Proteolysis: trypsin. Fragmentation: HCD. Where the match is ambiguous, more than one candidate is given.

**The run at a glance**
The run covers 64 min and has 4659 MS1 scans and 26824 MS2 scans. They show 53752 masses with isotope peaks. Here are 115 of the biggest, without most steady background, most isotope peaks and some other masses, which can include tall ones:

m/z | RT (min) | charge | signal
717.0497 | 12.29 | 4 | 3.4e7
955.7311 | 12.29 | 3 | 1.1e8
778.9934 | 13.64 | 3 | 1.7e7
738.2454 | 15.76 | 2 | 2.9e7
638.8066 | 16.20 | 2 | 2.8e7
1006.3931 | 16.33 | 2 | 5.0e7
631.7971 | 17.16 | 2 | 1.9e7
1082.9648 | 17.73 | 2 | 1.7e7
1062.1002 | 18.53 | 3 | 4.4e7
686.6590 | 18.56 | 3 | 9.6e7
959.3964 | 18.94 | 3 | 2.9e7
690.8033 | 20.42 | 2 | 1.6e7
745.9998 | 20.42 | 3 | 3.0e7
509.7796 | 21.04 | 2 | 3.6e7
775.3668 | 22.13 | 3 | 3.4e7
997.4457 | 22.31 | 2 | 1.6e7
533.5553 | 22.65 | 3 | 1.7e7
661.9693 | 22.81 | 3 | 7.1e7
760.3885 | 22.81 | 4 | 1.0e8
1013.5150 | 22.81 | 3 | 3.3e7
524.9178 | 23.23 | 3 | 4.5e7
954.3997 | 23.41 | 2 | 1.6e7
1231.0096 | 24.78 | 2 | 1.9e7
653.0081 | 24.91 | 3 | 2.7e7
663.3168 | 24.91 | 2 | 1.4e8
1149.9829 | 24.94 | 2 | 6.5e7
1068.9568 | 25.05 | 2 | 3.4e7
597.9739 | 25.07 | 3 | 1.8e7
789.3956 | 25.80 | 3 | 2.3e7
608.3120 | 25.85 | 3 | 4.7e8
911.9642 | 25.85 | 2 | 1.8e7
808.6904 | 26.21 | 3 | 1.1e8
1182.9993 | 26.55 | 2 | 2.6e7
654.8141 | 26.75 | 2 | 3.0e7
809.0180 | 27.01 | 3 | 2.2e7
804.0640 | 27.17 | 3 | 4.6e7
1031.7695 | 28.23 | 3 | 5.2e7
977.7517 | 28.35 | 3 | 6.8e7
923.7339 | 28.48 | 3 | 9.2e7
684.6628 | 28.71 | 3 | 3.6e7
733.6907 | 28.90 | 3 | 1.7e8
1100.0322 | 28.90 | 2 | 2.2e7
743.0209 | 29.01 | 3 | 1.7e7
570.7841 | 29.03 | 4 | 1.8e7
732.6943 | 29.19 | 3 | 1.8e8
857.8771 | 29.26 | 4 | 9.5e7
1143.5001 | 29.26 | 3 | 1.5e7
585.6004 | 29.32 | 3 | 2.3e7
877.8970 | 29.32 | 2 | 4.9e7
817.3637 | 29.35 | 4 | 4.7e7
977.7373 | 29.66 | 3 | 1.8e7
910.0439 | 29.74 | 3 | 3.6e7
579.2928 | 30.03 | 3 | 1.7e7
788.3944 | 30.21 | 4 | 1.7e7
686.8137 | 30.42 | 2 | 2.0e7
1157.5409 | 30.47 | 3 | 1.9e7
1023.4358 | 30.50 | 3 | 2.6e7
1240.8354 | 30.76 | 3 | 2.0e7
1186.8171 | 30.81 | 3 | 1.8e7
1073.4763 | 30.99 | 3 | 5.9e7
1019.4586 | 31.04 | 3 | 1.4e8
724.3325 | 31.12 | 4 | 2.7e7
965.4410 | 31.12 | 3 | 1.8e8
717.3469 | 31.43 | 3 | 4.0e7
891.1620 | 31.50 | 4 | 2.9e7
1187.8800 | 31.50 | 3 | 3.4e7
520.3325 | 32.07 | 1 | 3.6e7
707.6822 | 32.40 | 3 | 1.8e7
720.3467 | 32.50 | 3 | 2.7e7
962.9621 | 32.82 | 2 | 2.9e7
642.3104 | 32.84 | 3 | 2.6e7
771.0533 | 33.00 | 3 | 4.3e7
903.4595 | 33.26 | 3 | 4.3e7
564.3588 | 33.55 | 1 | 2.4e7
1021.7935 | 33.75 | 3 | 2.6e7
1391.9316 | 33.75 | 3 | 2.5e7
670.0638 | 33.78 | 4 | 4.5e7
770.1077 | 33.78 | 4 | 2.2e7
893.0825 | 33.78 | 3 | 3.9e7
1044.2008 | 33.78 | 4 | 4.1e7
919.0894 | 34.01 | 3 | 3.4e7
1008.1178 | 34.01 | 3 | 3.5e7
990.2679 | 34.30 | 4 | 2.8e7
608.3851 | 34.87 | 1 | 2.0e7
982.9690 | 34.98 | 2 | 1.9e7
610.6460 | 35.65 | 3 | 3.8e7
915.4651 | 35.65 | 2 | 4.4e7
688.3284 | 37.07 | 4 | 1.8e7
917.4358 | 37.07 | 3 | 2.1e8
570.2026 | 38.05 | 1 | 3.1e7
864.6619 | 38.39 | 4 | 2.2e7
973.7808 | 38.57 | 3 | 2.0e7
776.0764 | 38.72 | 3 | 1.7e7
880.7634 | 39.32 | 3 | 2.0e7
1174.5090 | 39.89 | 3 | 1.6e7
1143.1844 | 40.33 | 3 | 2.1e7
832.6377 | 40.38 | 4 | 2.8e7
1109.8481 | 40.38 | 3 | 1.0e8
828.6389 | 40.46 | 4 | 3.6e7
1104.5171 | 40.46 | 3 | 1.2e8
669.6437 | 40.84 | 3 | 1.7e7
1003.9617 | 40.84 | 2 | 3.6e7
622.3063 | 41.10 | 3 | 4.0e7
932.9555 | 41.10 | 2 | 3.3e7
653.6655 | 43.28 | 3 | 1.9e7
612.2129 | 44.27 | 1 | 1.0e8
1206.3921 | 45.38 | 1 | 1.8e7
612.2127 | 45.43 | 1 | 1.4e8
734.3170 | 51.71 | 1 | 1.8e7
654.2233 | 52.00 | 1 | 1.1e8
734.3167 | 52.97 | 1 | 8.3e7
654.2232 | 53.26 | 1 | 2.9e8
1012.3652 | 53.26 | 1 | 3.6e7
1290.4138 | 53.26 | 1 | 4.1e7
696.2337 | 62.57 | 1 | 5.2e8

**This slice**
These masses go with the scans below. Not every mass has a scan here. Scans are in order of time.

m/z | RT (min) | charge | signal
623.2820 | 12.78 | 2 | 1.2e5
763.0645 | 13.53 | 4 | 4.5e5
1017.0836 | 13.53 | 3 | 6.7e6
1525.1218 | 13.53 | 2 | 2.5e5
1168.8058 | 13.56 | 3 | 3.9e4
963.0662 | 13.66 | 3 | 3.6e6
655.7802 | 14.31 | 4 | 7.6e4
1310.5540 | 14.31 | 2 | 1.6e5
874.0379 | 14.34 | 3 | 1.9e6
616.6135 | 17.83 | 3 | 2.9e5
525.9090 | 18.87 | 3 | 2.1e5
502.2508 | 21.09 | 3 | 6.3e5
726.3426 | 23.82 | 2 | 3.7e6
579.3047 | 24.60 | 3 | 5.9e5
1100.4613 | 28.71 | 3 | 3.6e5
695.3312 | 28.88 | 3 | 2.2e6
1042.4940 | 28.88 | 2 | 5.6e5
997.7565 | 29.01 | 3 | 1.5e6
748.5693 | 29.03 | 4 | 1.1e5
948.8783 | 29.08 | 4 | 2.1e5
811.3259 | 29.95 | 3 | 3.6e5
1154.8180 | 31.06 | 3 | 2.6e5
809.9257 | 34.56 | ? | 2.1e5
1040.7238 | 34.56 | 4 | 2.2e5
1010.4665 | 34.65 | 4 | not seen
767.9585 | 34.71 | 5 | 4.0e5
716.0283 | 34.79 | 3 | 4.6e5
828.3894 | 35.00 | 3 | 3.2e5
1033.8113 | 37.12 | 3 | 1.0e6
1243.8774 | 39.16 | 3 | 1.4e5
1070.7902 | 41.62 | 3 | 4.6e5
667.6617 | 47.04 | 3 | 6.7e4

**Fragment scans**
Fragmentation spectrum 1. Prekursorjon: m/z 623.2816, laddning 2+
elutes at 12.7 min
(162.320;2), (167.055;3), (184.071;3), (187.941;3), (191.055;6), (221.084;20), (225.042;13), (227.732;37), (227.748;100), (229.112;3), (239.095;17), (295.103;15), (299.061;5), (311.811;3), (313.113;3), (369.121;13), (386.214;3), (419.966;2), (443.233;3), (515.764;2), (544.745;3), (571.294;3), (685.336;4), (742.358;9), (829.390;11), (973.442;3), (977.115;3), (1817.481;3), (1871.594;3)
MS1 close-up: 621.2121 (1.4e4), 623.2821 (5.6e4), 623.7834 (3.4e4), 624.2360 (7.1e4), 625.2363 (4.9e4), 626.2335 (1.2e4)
Ranked matches:
1) TGGGGSSGGGGAGPGGR | 0.90
Explained peaks: 829.390: y11 | 742.358: y10 | 685.336: y9 | 386.214: y4 | 443.233: y5 | 973.442: y13 | 571.294: y7

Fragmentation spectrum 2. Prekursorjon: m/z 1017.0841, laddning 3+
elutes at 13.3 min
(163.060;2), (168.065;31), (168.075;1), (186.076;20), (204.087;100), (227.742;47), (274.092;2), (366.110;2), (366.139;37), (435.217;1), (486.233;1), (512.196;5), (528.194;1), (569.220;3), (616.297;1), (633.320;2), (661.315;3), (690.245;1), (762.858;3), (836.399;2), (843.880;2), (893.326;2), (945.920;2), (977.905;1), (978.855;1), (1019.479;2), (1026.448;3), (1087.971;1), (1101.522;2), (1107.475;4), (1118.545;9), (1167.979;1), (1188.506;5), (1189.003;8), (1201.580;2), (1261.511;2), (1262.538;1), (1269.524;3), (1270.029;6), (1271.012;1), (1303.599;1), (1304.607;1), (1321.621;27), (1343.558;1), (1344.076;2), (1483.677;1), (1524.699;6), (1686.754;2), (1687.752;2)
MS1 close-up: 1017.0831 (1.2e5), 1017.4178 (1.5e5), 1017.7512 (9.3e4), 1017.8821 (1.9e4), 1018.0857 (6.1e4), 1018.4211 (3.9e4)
Ranked matches:
1) VSGQNPTSSN(HexNAc4Hex6Fuc1)K | 0.90
Explained peaks: 204.087: oxonium HexNAc | 366.139: oxonium HexHexNAc | 168.065: oxonium HexNAc-2H2O | 1321.621: Y1 | 186.076: oxonium HexNAc-H2O | 1118.545: Y0 | 1524.699: Y2 | 512.196: oxonium HexHexNAcFuc | 661.315: Y1^2 | 762.858: Y2^2 | 843.880: Y3^2 | 633.320: y6 | 1687.752: Y3 iso1 | 1686.754: Y3 | 1019.479: y10 | 486.233: b5 | 616.297: y6-NH3 | 435.217: y4 | 528.194: oxonium Hex2HexNAc

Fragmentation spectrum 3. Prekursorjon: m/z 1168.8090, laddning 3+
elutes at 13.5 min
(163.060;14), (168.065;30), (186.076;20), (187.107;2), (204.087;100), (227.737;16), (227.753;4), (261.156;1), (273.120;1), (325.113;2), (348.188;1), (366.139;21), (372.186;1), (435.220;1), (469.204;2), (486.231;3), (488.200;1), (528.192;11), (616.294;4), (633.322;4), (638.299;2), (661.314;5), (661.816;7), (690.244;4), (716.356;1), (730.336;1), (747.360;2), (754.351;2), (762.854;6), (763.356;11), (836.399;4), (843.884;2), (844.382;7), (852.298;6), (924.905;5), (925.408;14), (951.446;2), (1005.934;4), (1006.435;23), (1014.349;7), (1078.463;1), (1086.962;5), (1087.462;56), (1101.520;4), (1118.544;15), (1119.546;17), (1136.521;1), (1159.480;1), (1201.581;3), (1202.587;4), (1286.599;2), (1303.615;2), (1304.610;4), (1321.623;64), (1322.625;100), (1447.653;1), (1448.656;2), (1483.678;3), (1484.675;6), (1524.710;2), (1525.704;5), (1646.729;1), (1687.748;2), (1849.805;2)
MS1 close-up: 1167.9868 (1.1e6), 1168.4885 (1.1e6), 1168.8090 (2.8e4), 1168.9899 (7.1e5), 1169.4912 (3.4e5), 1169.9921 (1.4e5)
Ranked matches:
1) VSGQNPTSSNK, glycosylated (about 2385 Da of glycan, composition uncertain), taking the precursor as the M+1 isotope peak | 0.90
Explained peaks: 204.087: oxonium HexNAc | 1322.625: Y1 iso1 | 1321.623: Y1 | 168.065: oxonium HexNAc-2H2O | 366.139: oxonium HexHexNAc | 186.076: oxonium HexNAc-H2O | 1119.546: Y0 iso1 | 1118.544: Y0 | 528.192: oxonium Hex2HexNAc | 763.356: Y2^2 iso1 | 661.816: Y1^2 iso1 | 762.854: Y2^2 | 661.314: Y1^2 | 924.905: Y4^2 | 633.322: y6 | 616.294: y6-NH3 | 1005.934: Y5^2 | 486.231: b5 | 1524.710: Y2 | 843.884: Y3^2 | 469.204: b5-NH3 | 747.360: y7 | 187.107: b2 | 261.156: y2 | 730.336: y7-NH3 | 435.220: y4 | 372.186: b4 | 273.120: internal-SGQ | 348.188: y3

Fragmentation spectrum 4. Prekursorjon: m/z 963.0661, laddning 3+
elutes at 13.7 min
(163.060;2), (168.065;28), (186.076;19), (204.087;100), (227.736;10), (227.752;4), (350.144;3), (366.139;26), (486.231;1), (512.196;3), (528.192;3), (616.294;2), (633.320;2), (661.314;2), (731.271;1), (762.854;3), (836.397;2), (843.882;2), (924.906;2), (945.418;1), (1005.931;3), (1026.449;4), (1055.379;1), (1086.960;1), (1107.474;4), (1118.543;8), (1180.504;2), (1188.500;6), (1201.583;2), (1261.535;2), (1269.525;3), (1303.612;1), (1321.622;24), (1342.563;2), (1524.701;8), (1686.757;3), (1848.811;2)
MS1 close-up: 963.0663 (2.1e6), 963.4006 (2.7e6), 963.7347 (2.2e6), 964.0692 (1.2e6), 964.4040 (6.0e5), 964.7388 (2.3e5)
Ranked matches: no peptide assigned

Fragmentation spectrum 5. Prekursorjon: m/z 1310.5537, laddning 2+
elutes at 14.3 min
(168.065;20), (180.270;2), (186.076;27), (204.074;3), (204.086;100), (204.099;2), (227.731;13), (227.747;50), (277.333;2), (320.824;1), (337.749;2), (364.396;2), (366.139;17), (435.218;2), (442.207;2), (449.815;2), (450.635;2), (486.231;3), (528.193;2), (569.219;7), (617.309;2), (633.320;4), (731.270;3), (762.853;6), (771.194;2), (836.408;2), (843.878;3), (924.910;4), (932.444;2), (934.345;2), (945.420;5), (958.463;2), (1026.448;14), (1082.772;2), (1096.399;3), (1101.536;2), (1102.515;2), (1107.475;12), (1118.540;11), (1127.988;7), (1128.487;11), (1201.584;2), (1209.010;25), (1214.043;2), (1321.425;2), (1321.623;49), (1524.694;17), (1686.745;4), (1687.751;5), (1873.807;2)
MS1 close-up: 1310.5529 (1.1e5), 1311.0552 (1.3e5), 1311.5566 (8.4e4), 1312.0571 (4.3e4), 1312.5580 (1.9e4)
Ranked matches:
1) VSGQNPTSSN(HexNAc5Hex3)K | 0.90
Explained peaks: 204.086: oxonium HexNAc | 1321.623: Y1 | 186.076: oxonium HexNAc-H2O | 168.065: oxonium HexNAc-2H2O | 1524.694: Y2 | 366.139: oxonium HexHexNAc | 1118.540: Y0 | 762.853: Y2^2 | 1687.751: Y3 iso1 | 924.910: Y4^2 | 633.320: y6 | 1686.745: Y3 | 486.231: b5 | 843.878: Y3^2 | 932.444: y9 | 528.193: oxonium Hex2HexNAc | 435.218: y4

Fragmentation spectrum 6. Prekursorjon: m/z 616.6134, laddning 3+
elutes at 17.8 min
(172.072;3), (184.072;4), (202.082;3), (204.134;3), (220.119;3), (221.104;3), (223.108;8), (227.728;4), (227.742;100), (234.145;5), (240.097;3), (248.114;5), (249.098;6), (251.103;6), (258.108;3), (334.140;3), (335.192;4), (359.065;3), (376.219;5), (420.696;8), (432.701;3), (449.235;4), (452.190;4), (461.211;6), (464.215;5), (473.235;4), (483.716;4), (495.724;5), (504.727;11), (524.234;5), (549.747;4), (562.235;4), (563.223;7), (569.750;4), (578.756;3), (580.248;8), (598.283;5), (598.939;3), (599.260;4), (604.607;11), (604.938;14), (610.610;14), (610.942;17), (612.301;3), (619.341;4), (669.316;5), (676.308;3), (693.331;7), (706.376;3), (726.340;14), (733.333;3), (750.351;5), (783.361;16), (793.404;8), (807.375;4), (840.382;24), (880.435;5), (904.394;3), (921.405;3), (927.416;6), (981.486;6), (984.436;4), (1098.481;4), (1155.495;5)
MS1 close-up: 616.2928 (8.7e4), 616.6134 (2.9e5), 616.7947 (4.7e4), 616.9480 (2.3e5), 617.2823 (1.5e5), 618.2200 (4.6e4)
Ranked matches:
1) QHGEQLGGGGSGGGGYNTSK | 0.99
Explained peaks: 840.382: y9 | 610.942: precursor-NH3^3 | 783.361: y8 | 610.610: precursor-H2O^3 | 726.340: y7 | 504.727: b11^2 | 420.696: y9^2 | 580.248: b5 | 693.331: b6 | 563.223: b5-NH3 | 249.098: b2-NH3 | 927.416: y10 | 461.211: b10^2 | 234.145: y2 | 464.215: y10^2 | 750.351: b7 | 669.316: y6 | 248.114: b2-H2O | 495.724: b11-H2O^2 | 524.234: b12-H2O^2 | 1155.495: y14 | 1098.481: y13 | 184.072: internal-GGS-H2O | 483.716: y11-H2O^2 | 984.436: y11 | 449.235: y4 | 452.190: b4 | 335.192: y3 | 562.235: b5-H2O | 549.747: y13^2 | 807.375: b8 | 612.301: y5 | 258.108: internal-EQ | 676.308: b6-NH3 | 733.333: b7-NH3 | 202.082: internal-GGS | 432.701: b9^2 | 240.097: internal-EQ-H2O | 172.072: internal-GGG | 904.394: b10-NH3
Apparently also in the isolation window: YSTSSSSGVTAGK (2+), giving 204.134: y2 | 251.103: b2 | 376.219: y4 | 619.341: y7 | 706.376: y8 | 793.404: y9 | 880.435: y10 | 981.486: y11

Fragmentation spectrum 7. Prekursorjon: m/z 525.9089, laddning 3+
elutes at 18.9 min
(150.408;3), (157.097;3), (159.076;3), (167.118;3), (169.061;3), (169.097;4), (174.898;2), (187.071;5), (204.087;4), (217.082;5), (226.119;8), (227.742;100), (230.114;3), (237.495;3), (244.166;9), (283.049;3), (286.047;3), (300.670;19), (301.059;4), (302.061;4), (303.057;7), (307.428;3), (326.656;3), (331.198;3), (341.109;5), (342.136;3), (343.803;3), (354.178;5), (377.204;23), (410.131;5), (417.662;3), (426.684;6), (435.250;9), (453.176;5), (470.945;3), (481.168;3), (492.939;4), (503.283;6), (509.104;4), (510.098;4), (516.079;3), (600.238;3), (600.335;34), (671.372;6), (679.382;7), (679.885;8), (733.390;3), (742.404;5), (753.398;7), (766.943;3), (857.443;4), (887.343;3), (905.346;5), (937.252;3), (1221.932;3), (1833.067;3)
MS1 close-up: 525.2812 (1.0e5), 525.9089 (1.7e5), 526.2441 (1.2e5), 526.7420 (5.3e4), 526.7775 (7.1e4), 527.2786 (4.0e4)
Ranked matches:
1) EGDGSATTDAAPATSPK | 0.99
Explained peaks: 600.335: y6 | 300.670: y6^2 | 244.166: y2 | 671.372: y7 | 503.283: y5 | 341.109: b4-H2O | 187.071: b2 | 905.346: b10 | 742.404: y8 | 857.443: y9 | 169.061: b2-H2O | 887.343: b10-H2O | 331.198: y3 | 159.076: a2 | 157.097: y3-H2O^2

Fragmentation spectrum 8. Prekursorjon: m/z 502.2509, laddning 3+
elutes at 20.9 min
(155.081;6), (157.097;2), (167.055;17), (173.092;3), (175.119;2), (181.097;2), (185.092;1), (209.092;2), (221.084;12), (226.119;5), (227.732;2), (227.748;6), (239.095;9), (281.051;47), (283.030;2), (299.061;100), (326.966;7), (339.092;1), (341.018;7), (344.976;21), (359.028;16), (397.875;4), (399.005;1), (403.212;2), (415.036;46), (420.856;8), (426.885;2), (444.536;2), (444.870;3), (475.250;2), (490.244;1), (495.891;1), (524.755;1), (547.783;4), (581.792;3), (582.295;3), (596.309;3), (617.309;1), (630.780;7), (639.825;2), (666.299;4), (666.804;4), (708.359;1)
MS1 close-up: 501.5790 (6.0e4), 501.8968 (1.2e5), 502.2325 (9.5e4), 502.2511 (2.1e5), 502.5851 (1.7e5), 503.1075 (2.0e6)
Ranked matches:
1) EPSPPSIHGQPSSGK | 0.90
Explained peaks: 547.783: y11^2 | 397.875: y12^3 | 596.309: y12^2 | 639.825: y13^2 | 209.092: b2-H2O | 475.250: y5 | 426.885: y13^3 | 708.359: b7

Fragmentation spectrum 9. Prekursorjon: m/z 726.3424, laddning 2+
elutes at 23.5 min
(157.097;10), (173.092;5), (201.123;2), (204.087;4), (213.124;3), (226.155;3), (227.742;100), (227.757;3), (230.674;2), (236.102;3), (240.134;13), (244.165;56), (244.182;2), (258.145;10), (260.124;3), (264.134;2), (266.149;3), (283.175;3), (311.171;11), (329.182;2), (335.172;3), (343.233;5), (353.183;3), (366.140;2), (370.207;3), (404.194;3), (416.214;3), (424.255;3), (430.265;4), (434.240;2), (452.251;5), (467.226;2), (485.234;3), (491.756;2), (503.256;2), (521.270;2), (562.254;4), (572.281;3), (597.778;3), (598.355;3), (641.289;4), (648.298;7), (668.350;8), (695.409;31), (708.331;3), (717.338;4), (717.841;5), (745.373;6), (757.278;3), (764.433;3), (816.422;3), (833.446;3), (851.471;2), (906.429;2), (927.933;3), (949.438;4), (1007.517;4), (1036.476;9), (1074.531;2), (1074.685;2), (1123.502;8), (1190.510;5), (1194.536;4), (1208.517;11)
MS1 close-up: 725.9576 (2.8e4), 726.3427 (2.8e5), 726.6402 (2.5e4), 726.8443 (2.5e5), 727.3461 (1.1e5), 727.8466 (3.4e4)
Ranked matches:
1) GVTASSSS(ph)PPASVPK | 0.80
2) GVTASSS(ph)SPPASVPK | 0.15
Explained peaks for the leading candidate: 244.165: y2 | 695.409: y7 | 240.134: b3-H2O | 1208.517: b13 | 311.171: b4-H2O | 258.145: b3 | 157.097: b2 | 1036.476: y10 | 1123.502: y11 | 648.298: y13^2 | 452.251: internal-PPASV | 343.233: y3 | 173.092: internal-TA | 717.841: precursor-H2O^2 iso1 | 1190.510: b13-H2O | 949.438: y9 | 430.265: y4 | 1194.536: y12 | 562.254: y11^2 | 717.338: precursor-H2O^2 | 226.155: y2-H2O | 416.214: b5 | 353.183: internal-PPAS | 260.124: internal-TAS | 266.149: internal-PPA | 485.234: b6-H2O | 757.278: b8 | 597.778: y12^2 | 764.433: y8-H3PO4 | 598.355: y6 | 329.182: b4 | 201.123: internal-VT

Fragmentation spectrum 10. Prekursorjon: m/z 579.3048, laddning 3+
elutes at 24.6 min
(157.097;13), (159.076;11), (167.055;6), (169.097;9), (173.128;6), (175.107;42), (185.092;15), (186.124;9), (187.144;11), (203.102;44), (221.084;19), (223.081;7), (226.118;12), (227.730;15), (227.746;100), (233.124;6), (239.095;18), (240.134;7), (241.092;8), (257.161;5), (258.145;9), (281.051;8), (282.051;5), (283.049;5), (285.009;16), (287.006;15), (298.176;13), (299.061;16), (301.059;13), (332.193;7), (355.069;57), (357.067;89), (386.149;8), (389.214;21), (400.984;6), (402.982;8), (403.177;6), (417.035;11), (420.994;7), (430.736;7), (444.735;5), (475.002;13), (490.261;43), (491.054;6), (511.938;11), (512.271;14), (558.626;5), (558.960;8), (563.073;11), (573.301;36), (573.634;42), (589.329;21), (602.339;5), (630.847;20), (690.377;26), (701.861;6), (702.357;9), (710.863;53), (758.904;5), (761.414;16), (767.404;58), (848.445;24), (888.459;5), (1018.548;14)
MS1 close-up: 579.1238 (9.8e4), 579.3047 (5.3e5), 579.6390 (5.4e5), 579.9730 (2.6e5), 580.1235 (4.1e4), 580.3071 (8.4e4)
Ranked matches:
1) TTIC(cam)GK(cam)GLSATVTGGQK | 0.75
Explained peaks: 767.404: y15^2 | 710.863: y14^2 | 203.102: b2 | 490.261: y5 | 573.634: precursor-NH3^3 | 175.107: a2 | 573.301: precursor-H2O^3 | 690.377: y7 | 848.445: y9 | 589.329: y6 | 389.214: y4 | 630.847: y13^2 | 761.414: y8 | 185.092: b2-H2O | 1018.548: y11 | 512.271: y15^3 iso1 | 298.176: b3-H2O | 159.076: internal-SA | 511.938: y15^3 | 702.357: y14-H2O^2 iso1 | 258.145: y2-NH3 | 332.193: y3 | 701.861: y14-H2O^2 | 403.177: internal-C(cam)GK(cam) | 444.735: b8^2 | 602.339: y12^2 | 888.459: b8 | 257.161: y2-H2O

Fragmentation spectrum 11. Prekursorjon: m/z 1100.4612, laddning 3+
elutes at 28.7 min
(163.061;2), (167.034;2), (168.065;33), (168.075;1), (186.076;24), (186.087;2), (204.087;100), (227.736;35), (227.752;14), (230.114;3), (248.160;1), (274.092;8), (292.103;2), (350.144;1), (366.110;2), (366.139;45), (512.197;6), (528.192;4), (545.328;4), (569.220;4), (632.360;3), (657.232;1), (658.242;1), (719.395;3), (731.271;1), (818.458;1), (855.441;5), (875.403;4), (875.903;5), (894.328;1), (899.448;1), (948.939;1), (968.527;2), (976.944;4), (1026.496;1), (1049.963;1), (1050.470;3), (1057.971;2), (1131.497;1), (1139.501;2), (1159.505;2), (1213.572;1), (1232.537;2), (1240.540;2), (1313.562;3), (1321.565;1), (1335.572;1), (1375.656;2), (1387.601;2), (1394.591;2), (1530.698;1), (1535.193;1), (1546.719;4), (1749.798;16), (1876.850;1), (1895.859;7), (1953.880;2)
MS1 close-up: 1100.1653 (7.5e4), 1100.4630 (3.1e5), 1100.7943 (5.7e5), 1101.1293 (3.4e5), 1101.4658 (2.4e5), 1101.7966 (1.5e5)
Ranked matches:
1) GNYSC(cam)FVSSPSITK with an N-glycan of about 1753 Da, composition not settled | 0.90
Explained peaks: 204.087: oxonium HexNAc | 366.139: oxonium HexHexNAc | 168.065: oxonium HexNAc-2H2O | 186.076: oxonium HexNAc-H2O | 1749.798: Y1 | 1895.859: Y1+Fuc | 512.197: oxonium HexHexNAcFuc | 875.903: Y1^2 iso1 | 976.944: Y2^2 | 545.328: y5 | 528.192: oxonium Hex2HexNAc | 875.403: Y1^2 | 1546.719: Y0 | 719.395: y7 | 632.360: y6 | 1057.971: Y3^2 | 1375.656: y12 | 818.458: y8 | 248.160: y2 | 1049.963: Y2+Fuc^2

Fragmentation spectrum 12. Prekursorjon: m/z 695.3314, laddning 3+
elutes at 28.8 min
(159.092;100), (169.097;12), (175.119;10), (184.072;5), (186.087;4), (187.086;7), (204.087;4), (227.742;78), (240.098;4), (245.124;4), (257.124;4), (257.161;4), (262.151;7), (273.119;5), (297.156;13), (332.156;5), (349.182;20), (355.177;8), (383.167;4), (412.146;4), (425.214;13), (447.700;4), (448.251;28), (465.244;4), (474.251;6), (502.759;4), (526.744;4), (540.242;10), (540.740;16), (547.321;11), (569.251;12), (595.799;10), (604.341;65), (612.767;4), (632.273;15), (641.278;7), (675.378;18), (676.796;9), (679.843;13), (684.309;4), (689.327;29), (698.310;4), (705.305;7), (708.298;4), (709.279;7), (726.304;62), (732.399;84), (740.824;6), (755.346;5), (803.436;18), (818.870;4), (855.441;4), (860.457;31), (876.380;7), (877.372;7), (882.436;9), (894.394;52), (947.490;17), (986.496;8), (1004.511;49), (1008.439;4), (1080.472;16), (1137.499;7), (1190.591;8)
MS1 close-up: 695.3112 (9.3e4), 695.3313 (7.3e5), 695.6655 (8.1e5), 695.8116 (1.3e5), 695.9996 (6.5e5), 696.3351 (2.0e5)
Ranked matches:
1) PAQQDGEPAWGSGAGAGVVSSR | 0.99
Explained peaks: 159.092: immonium W | 732.399: y8 | 604.341: y6 | 726.304: b7 | 894.394: b9 | 1004.511: y12 | 860.457: y10 | 689.327: precursor-H2O^3 | 448.251: y4 | 349.182: y3 | 803.436: y9 | 675.378: y7 | 947.490: y11 | 1080.472: b10 | 297.156: b3 | 425.214: b4 | 679.843: y15^2 | 169.097: b2 | 547.321: y5 | 540.242: b5 | 595.799: y13^2 | 175.119: y1 | 986.496: y12-H2O | 1190.591: y13 | 355.177: internal-PAW | 262.151: y2 | 709.279: b7-NH3 | 1137.499: b11 | 876.380: b9-H2O | 877.372: b9-NH3 | 474.251: y11^2 | 273.119: internal-GSGA | 332.156: y3-NH3 | 698.310: a7 | 708.298: b7-H2O | 502.759: y12^2 | 186.087: internal-GAG | 245.124: y2-NH3 | 257.124: internal-QQ | 465.244: y11-H2O^2

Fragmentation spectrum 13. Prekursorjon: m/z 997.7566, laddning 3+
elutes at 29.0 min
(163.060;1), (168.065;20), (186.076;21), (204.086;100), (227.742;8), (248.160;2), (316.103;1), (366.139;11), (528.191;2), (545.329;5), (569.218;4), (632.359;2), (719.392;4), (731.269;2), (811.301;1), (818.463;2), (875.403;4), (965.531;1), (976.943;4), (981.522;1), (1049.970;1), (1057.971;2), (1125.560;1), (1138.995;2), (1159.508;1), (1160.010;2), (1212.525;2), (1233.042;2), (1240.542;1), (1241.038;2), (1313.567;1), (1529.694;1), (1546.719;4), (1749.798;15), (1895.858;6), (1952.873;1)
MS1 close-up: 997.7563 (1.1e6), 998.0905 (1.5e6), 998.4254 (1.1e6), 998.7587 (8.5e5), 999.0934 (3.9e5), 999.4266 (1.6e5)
Ranked matches:
1) GN(HexNAc4Hex3Fuc1)YSC(cam)FVSSPSITK | 0.90
Explained peaks: 204.086: oxonium HexNAc | 186.076: oxonium HexNAc-H2O | 168.065: oxonium HexNAc-2H2O | 1749.798: Y1 | 366.139: oxonium HexHexNAc | 1895.858: Y1+Fuc | 545.329: y5 | 976.943: Y2^2 | 719.392: y7 | 875.403: Y1^2 | 1546.719: Y0 | 528.191: oxonium Hex2HexNAc | 1057.971: Y3^2 | 632.359: y6 | 818.463: y8 | 248.160: y2 | 1138.995: Y4^2 | 965.531: y9 | 1049.970: Y2+Fuc^2 | 1125.560: y10 | 1952.873: Y2 | 811.301: b7-NH3

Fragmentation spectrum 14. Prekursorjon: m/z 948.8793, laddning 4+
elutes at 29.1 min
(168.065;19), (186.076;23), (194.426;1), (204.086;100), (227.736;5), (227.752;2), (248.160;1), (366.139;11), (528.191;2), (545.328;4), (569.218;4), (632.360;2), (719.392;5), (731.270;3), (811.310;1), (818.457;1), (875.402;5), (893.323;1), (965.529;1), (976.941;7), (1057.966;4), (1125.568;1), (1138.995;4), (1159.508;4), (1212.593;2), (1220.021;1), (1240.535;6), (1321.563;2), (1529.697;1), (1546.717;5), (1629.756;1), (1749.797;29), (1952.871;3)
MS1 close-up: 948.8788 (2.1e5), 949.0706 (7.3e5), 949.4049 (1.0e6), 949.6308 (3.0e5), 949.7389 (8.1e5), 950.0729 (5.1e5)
Ranked matches:
1) GNYSC(cam)FVSSPSITK carrying about 2246 Da of N-glycan of unsettled composition | 0.90
Explained peaks: 204.086: oxonium HexNAc | 1749.797: Y1 | 186.076: oxonium HexNAc-H2O | 168.065: oxonium HexNAc-2H2O | 366.139: oxonium HexHexNAc | 976.941: Y2^2 | 875.402: Y1^2 | 719.392: y7 | 1546.717: Y0 | 1138.995: Y4^2 | 1057.966: Y3^2 | 545.328: y5 | 1952.871: Y2 | 632.360: y6 | 528.191: oxonium Hex2HexNAc | 1212.593: y11 | 1220.021: Y5^2 | 818.457: y8 | 965.529: y9 | 248.160: y2 | 811.310: b7-NH3 | 1125.568: y10

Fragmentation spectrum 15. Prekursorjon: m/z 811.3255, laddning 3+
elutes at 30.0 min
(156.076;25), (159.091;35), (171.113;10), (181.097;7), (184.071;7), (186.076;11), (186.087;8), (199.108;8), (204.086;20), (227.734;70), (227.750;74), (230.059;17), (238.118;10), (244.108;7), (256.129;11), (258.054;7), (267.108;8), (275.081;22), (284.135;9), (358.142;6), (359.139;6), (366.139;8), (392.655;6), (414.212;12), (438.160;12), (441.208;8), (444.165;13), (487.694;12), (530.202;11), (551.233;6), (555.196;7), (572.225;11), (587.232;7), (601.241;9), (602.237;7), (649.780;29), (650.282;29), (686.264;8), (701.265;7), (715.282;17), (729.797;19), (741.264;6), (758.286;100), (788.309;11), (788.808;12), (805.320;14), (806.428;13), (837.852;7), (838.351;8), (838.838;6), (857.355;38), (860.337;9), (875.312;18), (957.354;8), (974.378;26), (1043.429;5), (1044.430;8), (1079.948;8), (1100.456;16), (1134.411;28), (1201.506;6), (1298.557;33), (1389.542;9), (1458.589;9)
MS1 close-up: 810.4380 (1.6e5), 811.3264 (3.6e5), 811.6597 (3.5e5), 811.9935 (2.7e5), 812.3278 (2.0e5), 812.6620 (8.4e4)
Ranked matches:
1) C(cam)NPGTGQC(cam)VC(cam)PTGWVGEQC(cam)QH | 0.99
Explained peaks: 758.286: y6 | 857.355: y7 | 159.091: immonium W | 1298.557: y11 | 650.282: y11^2 iso1 | 649.780: y11^2 | 1134.411: b10 | 974.378: b9 | 156.076: y1 | 275.081: b2 | 729.797: y12^2 | 875.312: b8 | 715.282: b7 | 1100.456: y9 | 805.320: precursor-H2O^3 | 444.165: y3 | 572.225: y4 | 256.129: internal-PGT | 530.202: b5 | 171.113: internal-PT-CO | 238.118: internal-PGT-H2O | 1389.542: b13 | 601.241: internal-PGTGQC(cam) | 284.135: y2 | 1458.589: y12 | 267.108: y2-NH3 | 441.208: internal-PGTGQ | 186.087: internal-GQ | 199.108: internal-PT | 957.354: b9-NH3 | 244.108: internal-GW | 701.265: y5 | 181.097: internal-PT-H2O | 258.054: b2-NH3 | 555.196: y4-NH3 | 741.264: y6-NH3 | 359.139: internal-C(cam)PT | 1201.506: y10 | 1043.429: y8

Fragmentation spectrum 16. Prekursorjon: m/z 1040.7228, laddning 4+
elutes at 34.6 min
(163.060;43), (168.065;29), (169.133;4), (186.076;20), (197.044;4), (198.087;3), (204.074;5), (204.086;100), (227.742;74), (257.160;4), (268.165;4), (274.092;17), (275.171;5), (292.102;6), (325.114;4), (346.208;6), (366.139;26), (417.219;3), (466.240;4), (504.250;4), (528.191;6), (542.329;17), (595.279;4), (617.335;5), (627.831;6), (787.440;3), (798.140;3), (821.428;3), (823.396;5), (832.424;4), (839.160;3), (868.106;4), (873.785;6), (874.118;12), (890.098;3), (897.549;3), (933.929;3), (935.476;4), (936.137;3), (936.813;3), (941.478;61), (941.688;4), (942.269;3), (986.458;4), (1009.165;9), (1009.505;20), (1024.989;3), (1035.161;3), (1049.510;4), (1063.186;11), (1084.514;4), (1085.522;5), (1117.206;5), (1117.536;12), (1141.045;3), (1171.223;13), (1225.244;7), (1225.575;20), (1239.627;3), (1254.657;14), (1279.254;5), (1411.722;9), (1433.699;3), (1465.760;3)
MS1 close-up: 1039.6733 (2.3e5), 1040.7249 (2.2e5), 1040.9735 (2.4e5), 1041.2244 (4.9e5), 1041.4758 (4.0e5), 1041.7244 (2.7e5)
Ranked matches:
1) GSALHEDIYVLHDNGTLEIPVAQK carrying about 1541 Da of N-glycan of unsettled composition | 0.90
Explained peaks: 204.086: oxonium HexNAc | 941.478: Y1^3 | 168.065: oxonium HexNAc-2H2O | 366.139: oxonium HexHexNAc | 186.076: oxonium HexNAc-H2O | 1009.505: Y2^3 iso1 | 542.329: y5 | 1171.223: Y5^3 | 874.118: Y0^3 iso1 | 1117.536: Y4^3 iso1 | 1063.186: Y3^3 | 1411.722: Y1^2 | 1009.165: Y2^3 | 528.191: oxonium Hex2HexNAc | 873.785: Y0^3 | 346.208: y3 | 275.171: y2 | 823.396: b8 | 1085.522: b10 | 1117.206: Y4^3 | 986.458: b9 | 268.165: internal-PVA | 466.240: b5 | 595.279: b6 | 257.160: y2-H2O | 198.087: b3-H2O

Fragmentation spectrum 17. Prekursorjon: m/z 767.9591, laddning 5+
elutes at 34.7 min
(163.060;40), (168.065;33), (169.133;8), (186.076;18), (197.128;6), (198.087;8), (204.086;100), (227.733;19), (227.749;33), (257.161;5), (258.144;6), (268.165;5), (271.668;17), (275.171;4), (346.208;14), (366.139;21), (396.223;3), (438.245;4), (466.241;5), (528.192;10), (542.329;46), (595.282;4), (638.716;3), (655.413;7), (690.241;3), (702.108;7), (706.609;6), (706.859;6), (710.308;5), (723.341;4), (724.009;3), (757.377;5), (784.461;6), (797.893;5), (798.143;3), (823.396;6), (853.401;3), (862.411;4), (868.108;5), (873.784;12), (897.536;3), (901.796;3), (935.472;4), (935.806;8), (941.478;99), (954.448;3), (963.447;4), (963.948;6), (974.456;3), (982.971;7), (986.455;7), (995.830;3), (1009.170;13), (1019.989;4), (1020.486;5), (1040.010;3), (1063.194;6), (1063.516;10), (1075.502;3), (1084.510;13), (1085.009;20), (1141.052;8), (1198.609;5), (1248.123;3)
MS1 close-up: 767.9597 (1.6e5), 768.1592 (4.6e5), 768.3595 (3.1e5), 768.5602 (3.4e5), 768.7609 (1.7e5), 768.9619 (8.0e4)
Ranked matches:
1) GSALHEDIYVLHDN(HexNAc2Hex5)GTLEIPVAQK | 0.90
Explained peaks: 204.086: oxonium HexNAc | 941.478: Y1^3 | 542.329: y5 | 168.065: oxonium HexNAc-2H2O | 366.139: oxonium HexHexNAc | 186.076: oxonium HexNAc-H2O | 271.668: y5^2 | 346.208: y3 | 1009.170: Y2^3 | 873.784: Y0^3 | 528.192: oxonium Hex2HexNAc | 198.087: b3-H2O | 169.133: internal-PV-CO | 982.971: b18^2 | 655.413: y6 | 986.455: b9 | 258.144: y2-NH3 | 823.396: b8 | 197.128: internal-PV | 784.461: y7 | 1063.194: Y3^3 | 1198.609: b11 | 466.241: b5 | 257.161: y2-H2O | 268.165: internal-PVA | 710.308: b7 | 275.171: y2 | 595.282: b6 | 438.245: a5 | 396.223: internal-PVAQ | 853.401: b16-NH3^2 | 897.536: y8 | 974.456: b18-NH3^2

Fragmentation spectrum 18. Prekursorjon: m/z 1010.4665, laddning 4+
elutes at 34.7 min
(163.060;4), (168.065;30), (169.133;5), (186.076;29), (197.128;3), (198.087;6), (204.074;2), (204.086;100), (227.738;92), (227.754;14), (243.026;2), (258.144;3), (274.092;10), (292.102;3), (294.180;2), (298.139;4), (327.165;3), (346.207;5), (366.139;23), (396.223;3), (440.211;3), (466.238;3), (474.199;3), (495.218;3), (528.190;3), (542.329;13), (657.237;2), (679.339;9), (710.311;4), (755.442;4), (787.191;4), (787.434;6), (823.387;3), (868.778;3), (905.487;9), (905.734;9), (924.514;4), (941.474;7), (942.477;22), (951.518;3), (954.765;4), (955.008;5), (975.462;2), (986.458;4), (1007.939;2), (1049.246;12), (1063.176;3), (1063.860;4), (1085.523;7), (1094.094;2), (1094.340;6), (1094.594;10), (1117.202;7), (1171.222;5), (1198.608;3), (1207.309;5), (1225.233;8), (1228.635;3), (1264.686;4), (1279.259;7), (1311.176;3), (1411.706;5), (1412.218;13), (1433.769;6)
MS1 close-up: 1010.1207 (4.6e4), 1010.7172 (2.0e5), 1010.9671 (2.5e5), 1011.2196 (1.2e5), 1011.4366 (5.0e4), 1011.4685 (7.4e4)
Ranked matches:
1) GSALHEDIYVLHDNGTLEIPVAQK, glycosylated (about 1420 Da of glycan, composition uncertain) | 0.90
Explained peaks: 204.086: oxonium HexNAc | 168.065: oxonium HexNAc-2H2O | 186.076: oxonium HexNAc-H2O | 366.139: oxonium HexHexNAc | 1412.218: Y1^2 iso1 | 542.329: y5 | 1085.523: b10 | 941.474: Y1^3 | 1117.202: Y4^3 | 198.087: b3-H2O | 169.133: internal-PV-CO | 1411.706: Y1^2 | 1171.222: Y5^3 | 346.207: y3 | 986.458: b9 | 710.311: b7 | 1063.176: Y3^3 | 466.238: b5 | 1198.608: b11 | 823.387: b8 | 258.144: y2-NH3 | 396.223: internal-PVAQ | 528.190: oxonium Hex2HexNAc | 197.128: internal-PV | 495.218: internal-LHED

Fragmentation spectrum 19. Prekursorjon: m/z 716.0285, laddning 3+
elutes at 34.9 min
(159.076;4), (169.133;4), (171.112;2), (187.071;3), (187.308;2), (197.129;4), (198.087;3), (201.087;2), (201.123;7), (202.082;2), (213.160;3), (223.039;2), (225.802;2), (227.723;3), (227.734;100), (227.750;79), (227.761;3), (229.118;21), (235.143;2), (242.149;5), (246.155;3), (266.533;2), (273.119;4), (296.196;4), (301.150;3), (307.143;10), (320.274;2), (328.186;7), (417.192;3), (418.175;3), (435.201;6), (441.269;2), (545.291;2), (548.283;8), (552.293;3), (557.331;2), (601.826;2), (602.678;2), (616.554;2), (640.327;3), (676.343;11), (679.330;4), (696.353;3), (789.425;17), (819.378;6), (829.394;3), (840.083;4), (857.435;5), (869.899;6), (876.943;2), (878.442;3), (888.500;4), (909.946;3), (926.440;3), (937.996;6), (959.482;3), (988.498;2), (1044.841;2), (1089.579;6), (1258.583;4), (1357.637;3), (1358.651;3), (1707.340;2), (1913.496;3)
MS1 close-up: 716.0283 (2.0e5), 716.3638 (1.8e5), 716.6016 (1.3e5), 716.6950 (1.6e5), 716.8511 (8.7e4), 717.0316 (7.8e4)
Ranked matches:
1) VEVITGEEAESNVLQIQC(cam)K | 0.99
Explained peaks: 229.118: b2 | 789.425: y6 | 676.343: y5 | 307.143: y2 | 548.283: y4 | 201.123: a2 | 328.186: b3 | 435.201: y3 | 1089.579: y9 | 857.435: b8 | 888.500: y7 | 1258.583: b12 | 418.175: y3-NH3 | 909.946: y16^2 | 417.192: y3-H2O | 1358.651: b13 iso1 | 1357.637: b13 | 301.150: internal-SNV | 959.482: y17^2 | 441.269: b4 | 545.291: y9^2

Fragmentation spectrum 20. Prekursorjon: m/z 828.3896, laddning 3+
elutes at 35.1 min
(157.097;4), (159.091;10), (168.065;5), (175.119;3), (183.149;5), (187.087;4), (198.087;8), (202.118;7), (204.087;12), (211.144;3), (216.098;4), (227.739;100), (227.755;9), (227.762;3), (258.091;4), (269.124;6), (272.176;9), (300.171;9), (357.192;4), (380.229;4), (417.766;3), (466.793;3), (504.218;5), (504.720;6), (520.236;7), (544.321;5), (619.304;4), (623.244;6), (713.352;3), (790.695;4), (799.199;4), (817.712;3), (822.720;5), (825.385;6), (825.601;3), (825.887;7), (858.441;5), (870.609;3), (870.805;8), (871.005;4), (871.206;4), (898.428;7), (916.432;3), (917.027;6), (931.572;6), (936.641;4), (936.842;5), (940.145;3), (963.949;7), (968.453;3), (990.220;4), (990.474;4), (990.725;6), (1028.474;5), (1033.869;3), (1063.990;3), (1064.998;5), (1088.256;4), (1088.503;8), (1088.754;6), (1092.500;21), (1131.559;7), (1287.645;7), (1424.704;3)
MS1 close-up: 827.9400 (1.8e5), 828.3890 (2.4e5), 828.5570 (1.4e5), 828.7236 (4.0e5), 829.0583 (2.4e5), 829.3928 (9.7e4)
Ranked matches:
1) LWGAEMGANEHGVC(cam)IANEAINAR | 0.99
Explained peaks: 1092.500: y21^2 | 159.091: immonium W | 300.171: b2 | 272.176: a2 | 1287.645: y12 | 898.428: y17^2 | 963.949: y18^2 | 825.887: y15-NH3^2 | 1131.559: y10 | 822.720: precursor-NH3^3 | 858.441: y8 | 544.321: y5 | 1028.474: y19^2 | 357.192: b3 | 790.695: y22^3 | 175.119: y1 | 1063.990: y20^2 | 1424.704: y13

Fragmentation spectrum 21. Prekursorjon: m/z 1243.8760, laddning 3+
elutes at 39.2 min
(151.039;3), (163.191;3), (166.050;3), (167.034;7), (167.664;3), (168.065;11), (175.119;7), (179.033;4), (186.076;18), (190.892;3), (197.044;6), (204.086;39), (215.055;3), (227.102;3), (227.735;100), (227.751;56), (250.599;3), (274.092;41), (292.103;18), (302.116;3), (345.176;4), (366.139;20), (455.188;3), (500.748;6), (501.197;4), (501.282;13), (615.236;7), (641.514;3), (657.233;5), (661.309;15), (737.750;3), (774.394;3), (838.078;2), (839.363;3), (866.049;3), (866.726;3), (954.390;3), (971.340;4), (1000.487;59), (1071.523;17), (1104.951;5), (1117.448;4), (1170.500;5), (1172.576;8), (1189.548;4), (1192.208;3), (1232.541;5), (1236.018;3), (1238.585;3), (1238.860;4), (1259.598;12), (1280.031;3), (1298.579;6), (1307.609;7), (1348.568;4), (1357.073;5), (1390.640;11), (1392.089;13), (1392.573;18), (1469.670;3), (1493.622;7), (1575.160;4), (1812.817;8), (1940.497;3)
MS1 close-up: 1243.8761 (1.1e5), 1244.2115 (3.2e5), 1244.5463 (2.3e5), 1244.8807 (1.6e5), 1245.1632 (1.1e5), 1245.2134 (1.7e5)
Ranked matches:
1) GAEQDNPNQYSWGENYAASSGLMSTAPELC(cam)PTQR | 0.90
Explained peaks: 1000.487: y8 | 1071.523: y9 | 661.309: y5 | 501.282: y4 | 1259.598: y11 | 1390.640: y12 | 1172.576: y10 | 615.236: b6 | 175.119: y1 | 500.748: y8^2 | 1298.579: y24-NH3^2 | 1117.448: b10 | 345.176: internal-SSGL | 501.197: b5 | 774.394: y6 | 954.390: b9 | 455.188: internal-QDNP

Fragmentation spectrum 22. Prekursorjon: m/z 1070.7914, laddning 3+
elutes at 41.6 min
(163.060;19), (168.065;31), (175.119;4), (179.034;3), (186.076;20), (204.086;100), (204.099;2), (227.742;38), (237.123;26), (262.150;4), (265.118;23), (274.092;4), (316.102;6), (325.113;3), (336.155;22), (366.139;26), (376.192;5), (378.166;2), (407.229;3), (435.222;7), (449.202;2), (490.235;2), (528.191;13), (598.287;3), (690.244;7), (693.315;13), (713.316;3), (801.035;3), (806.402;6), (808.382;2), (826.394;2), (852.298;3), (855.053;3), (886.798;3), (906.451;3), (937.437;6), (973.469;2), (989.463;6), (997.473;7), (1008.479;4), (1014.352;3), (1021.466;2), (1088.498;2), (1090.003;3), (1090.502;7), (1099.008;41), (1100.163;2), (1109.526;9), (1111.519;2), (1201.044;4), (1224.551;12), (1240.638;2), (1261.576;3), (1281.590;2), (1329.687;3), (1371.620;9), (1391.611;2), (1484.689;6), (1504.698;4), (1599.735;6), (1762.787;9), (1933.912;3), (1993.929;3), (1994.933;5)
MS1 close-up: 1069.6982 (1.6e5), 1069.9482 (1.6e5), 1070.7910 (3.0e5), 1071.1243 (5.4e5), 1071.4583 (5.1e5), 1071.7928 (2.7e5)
Ranked matches:
1) TYAVYDLFDTAMIN(HexNAc2Hex5)NSR | 0.90
Explained peaks: 204.086: oxonium HexNAc | 1099.008: Y1^2 | 168.065: oxonium HexNAc-2H2O | 237.123: a2 | 366.139: oxonium HexHexNAc | 265.118: b2 | 336.155: b3 | 186.076: oxonium HexNAc-H2O | 528.191: oxonium Hex2HexNAc | 997.473: Y0^2 | 435.222: b4 | 1994.933: Y0 iso1 | 376.192: y3 | 175.119: y1 | 262.150: y2 | 1504.698: b13 | 713.316: b6 | 598.287: b5 | 1993.929: Y0 | 906.451: y8 | 407.229: a4 | 1281.590: Y3^2 | 808.382: b7-H2O | 1088.498: b9 | 973.469: b8 | 490.235: y4 | 1391.611: b12 | 378.166: internal-VYD | 449.202: internal-AVYD | 1021.466: y9 | 826.394: b7

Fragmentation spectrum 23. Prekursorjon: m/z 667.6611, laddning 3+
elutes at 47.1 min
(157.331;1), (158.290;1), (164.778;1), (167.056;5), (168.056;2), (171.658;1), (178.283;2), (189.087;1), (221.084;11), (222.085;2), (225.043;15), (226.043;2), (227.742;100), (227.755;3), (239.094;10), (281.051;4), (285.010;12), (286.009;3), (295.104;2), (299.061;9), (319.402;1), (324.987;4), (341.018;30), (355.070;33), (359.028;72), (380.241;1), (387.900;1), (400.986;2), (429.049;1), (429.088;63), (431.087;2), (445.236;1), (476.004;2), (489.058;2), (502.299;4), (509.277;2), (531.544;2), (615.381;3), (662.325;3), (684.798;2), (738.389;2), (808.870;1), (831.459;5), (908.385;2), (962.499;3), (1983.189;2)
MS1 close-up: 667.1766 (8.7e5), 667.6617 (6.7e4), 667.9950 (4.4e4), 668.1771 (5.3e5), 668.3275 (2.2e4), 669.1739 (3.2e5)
Ranked matches:
1) FSLSC(cam)TETLMSELGNIAK | 0.60
Explained peaks: 831.459: y8 | 502.299: y5 | 615.381: y6 | 962.499: y9 | 908.385: b8-H2O

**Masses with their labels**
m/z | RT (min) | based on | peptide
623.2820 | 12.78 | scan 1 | TGGGGSSGGGGAGPGGR
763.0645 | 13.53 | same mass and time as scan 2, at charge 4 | VSGQNPTSSN(HexNAc4Hex6Fuc1)K
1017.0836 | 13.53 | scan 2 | VSGQNPTSSN(HexNAc4Hex6Fuc1)K
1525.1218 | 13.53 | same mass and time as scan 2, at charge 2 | VSGQNPTSSN(HexNAc4Hex6Fuc1)K
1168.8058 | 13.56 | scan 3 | VSGQNPTSSNK with an N-glycan of about 2385 Da, composition not settled, taking the precursor as the M+1 isotope peak
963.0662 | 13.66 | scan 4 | not assigned
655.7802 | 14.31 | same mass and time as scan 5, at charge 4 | VSGQNPTSSN(HexNAc5Hex3)K
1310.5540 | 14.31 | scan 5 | VSGQNPTSSN(HexNAc5Hex3)K
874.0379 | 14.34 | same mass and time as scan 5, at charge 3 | VSGQNPTSSN(HexNAc5Hex3)K
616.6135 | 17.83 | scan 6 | QHGEQLGGGGSGGGGYNTSK
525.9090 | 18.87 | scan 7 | EGDGSATTDAAPATSPK
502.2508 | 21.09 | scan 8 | EPSPPSIHGQPSSGK
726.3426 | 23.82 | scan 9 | GVTASSSS(ph)PPASVPK (site uncertain)
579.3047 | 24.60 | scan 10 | TTIC(cam)GK(cam)GLSATVTGGQK (uncertain)
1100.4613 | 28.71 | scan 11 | GNYSC(cam)FVSSPSITK, glycosylated (about 1753 Da of glycan, composition uncertain)
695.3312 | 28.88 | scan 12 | PAQQDGEPAWGSGAGAGVVSSR
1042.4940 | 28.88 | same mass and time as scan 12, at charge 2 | PAQQDGEPAWGSGAGAGVVSSR
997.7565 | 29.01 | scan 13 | GN(HexNAc4Hex3Fuc1)YSC(cam)FVSSPSITK
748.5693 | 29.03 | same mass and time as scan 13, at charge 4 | GN(HexNAc4Hex3Fuc1)YSC(cam)FVSSPSITK
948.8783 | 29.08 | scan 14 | GNYSC(cam)FVSSPSITK with an N-glycan of about 2246 Da, composition not settled
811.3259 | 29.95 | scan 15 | C(cam)NPGTGQC(cam)VC(cam)PTGWVGEQC(cam)QH
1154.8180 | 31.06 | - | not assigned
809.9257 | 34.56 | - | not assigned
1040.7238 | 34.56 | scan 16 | GSALHEDIYVLHDNGTLEIPVAQK, glycosylated (about 1541 Da of glycan, composition uncertain)
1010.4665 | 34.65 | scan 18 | GSALHEDIYVLHDNGTLEIPVAQK with an N-glycan of about 1420 Da, composition not settled
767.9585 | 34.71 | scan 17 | GSALHEDIYVLHDN(HexNAc2Hex5)GTLEIPVAQK
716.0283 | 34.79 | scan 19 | VEVITGEEAESNVLQIQC(cam)K
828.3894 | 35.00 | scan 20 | LWGAEMGANEHGVC(cam)IANEAINAR
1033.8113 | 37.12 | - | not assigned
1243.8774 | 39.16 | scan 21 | GAEQDNPNQYSWGENYAASSGLMSTAPELC(cam)PTQR
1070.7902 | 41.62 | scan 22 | TYAVYDLFDTAMIN(HexNAc2Hex5)NSR
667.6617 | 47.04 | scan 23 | FSLSC(cam)TETLMSELGNIAK (uncertain)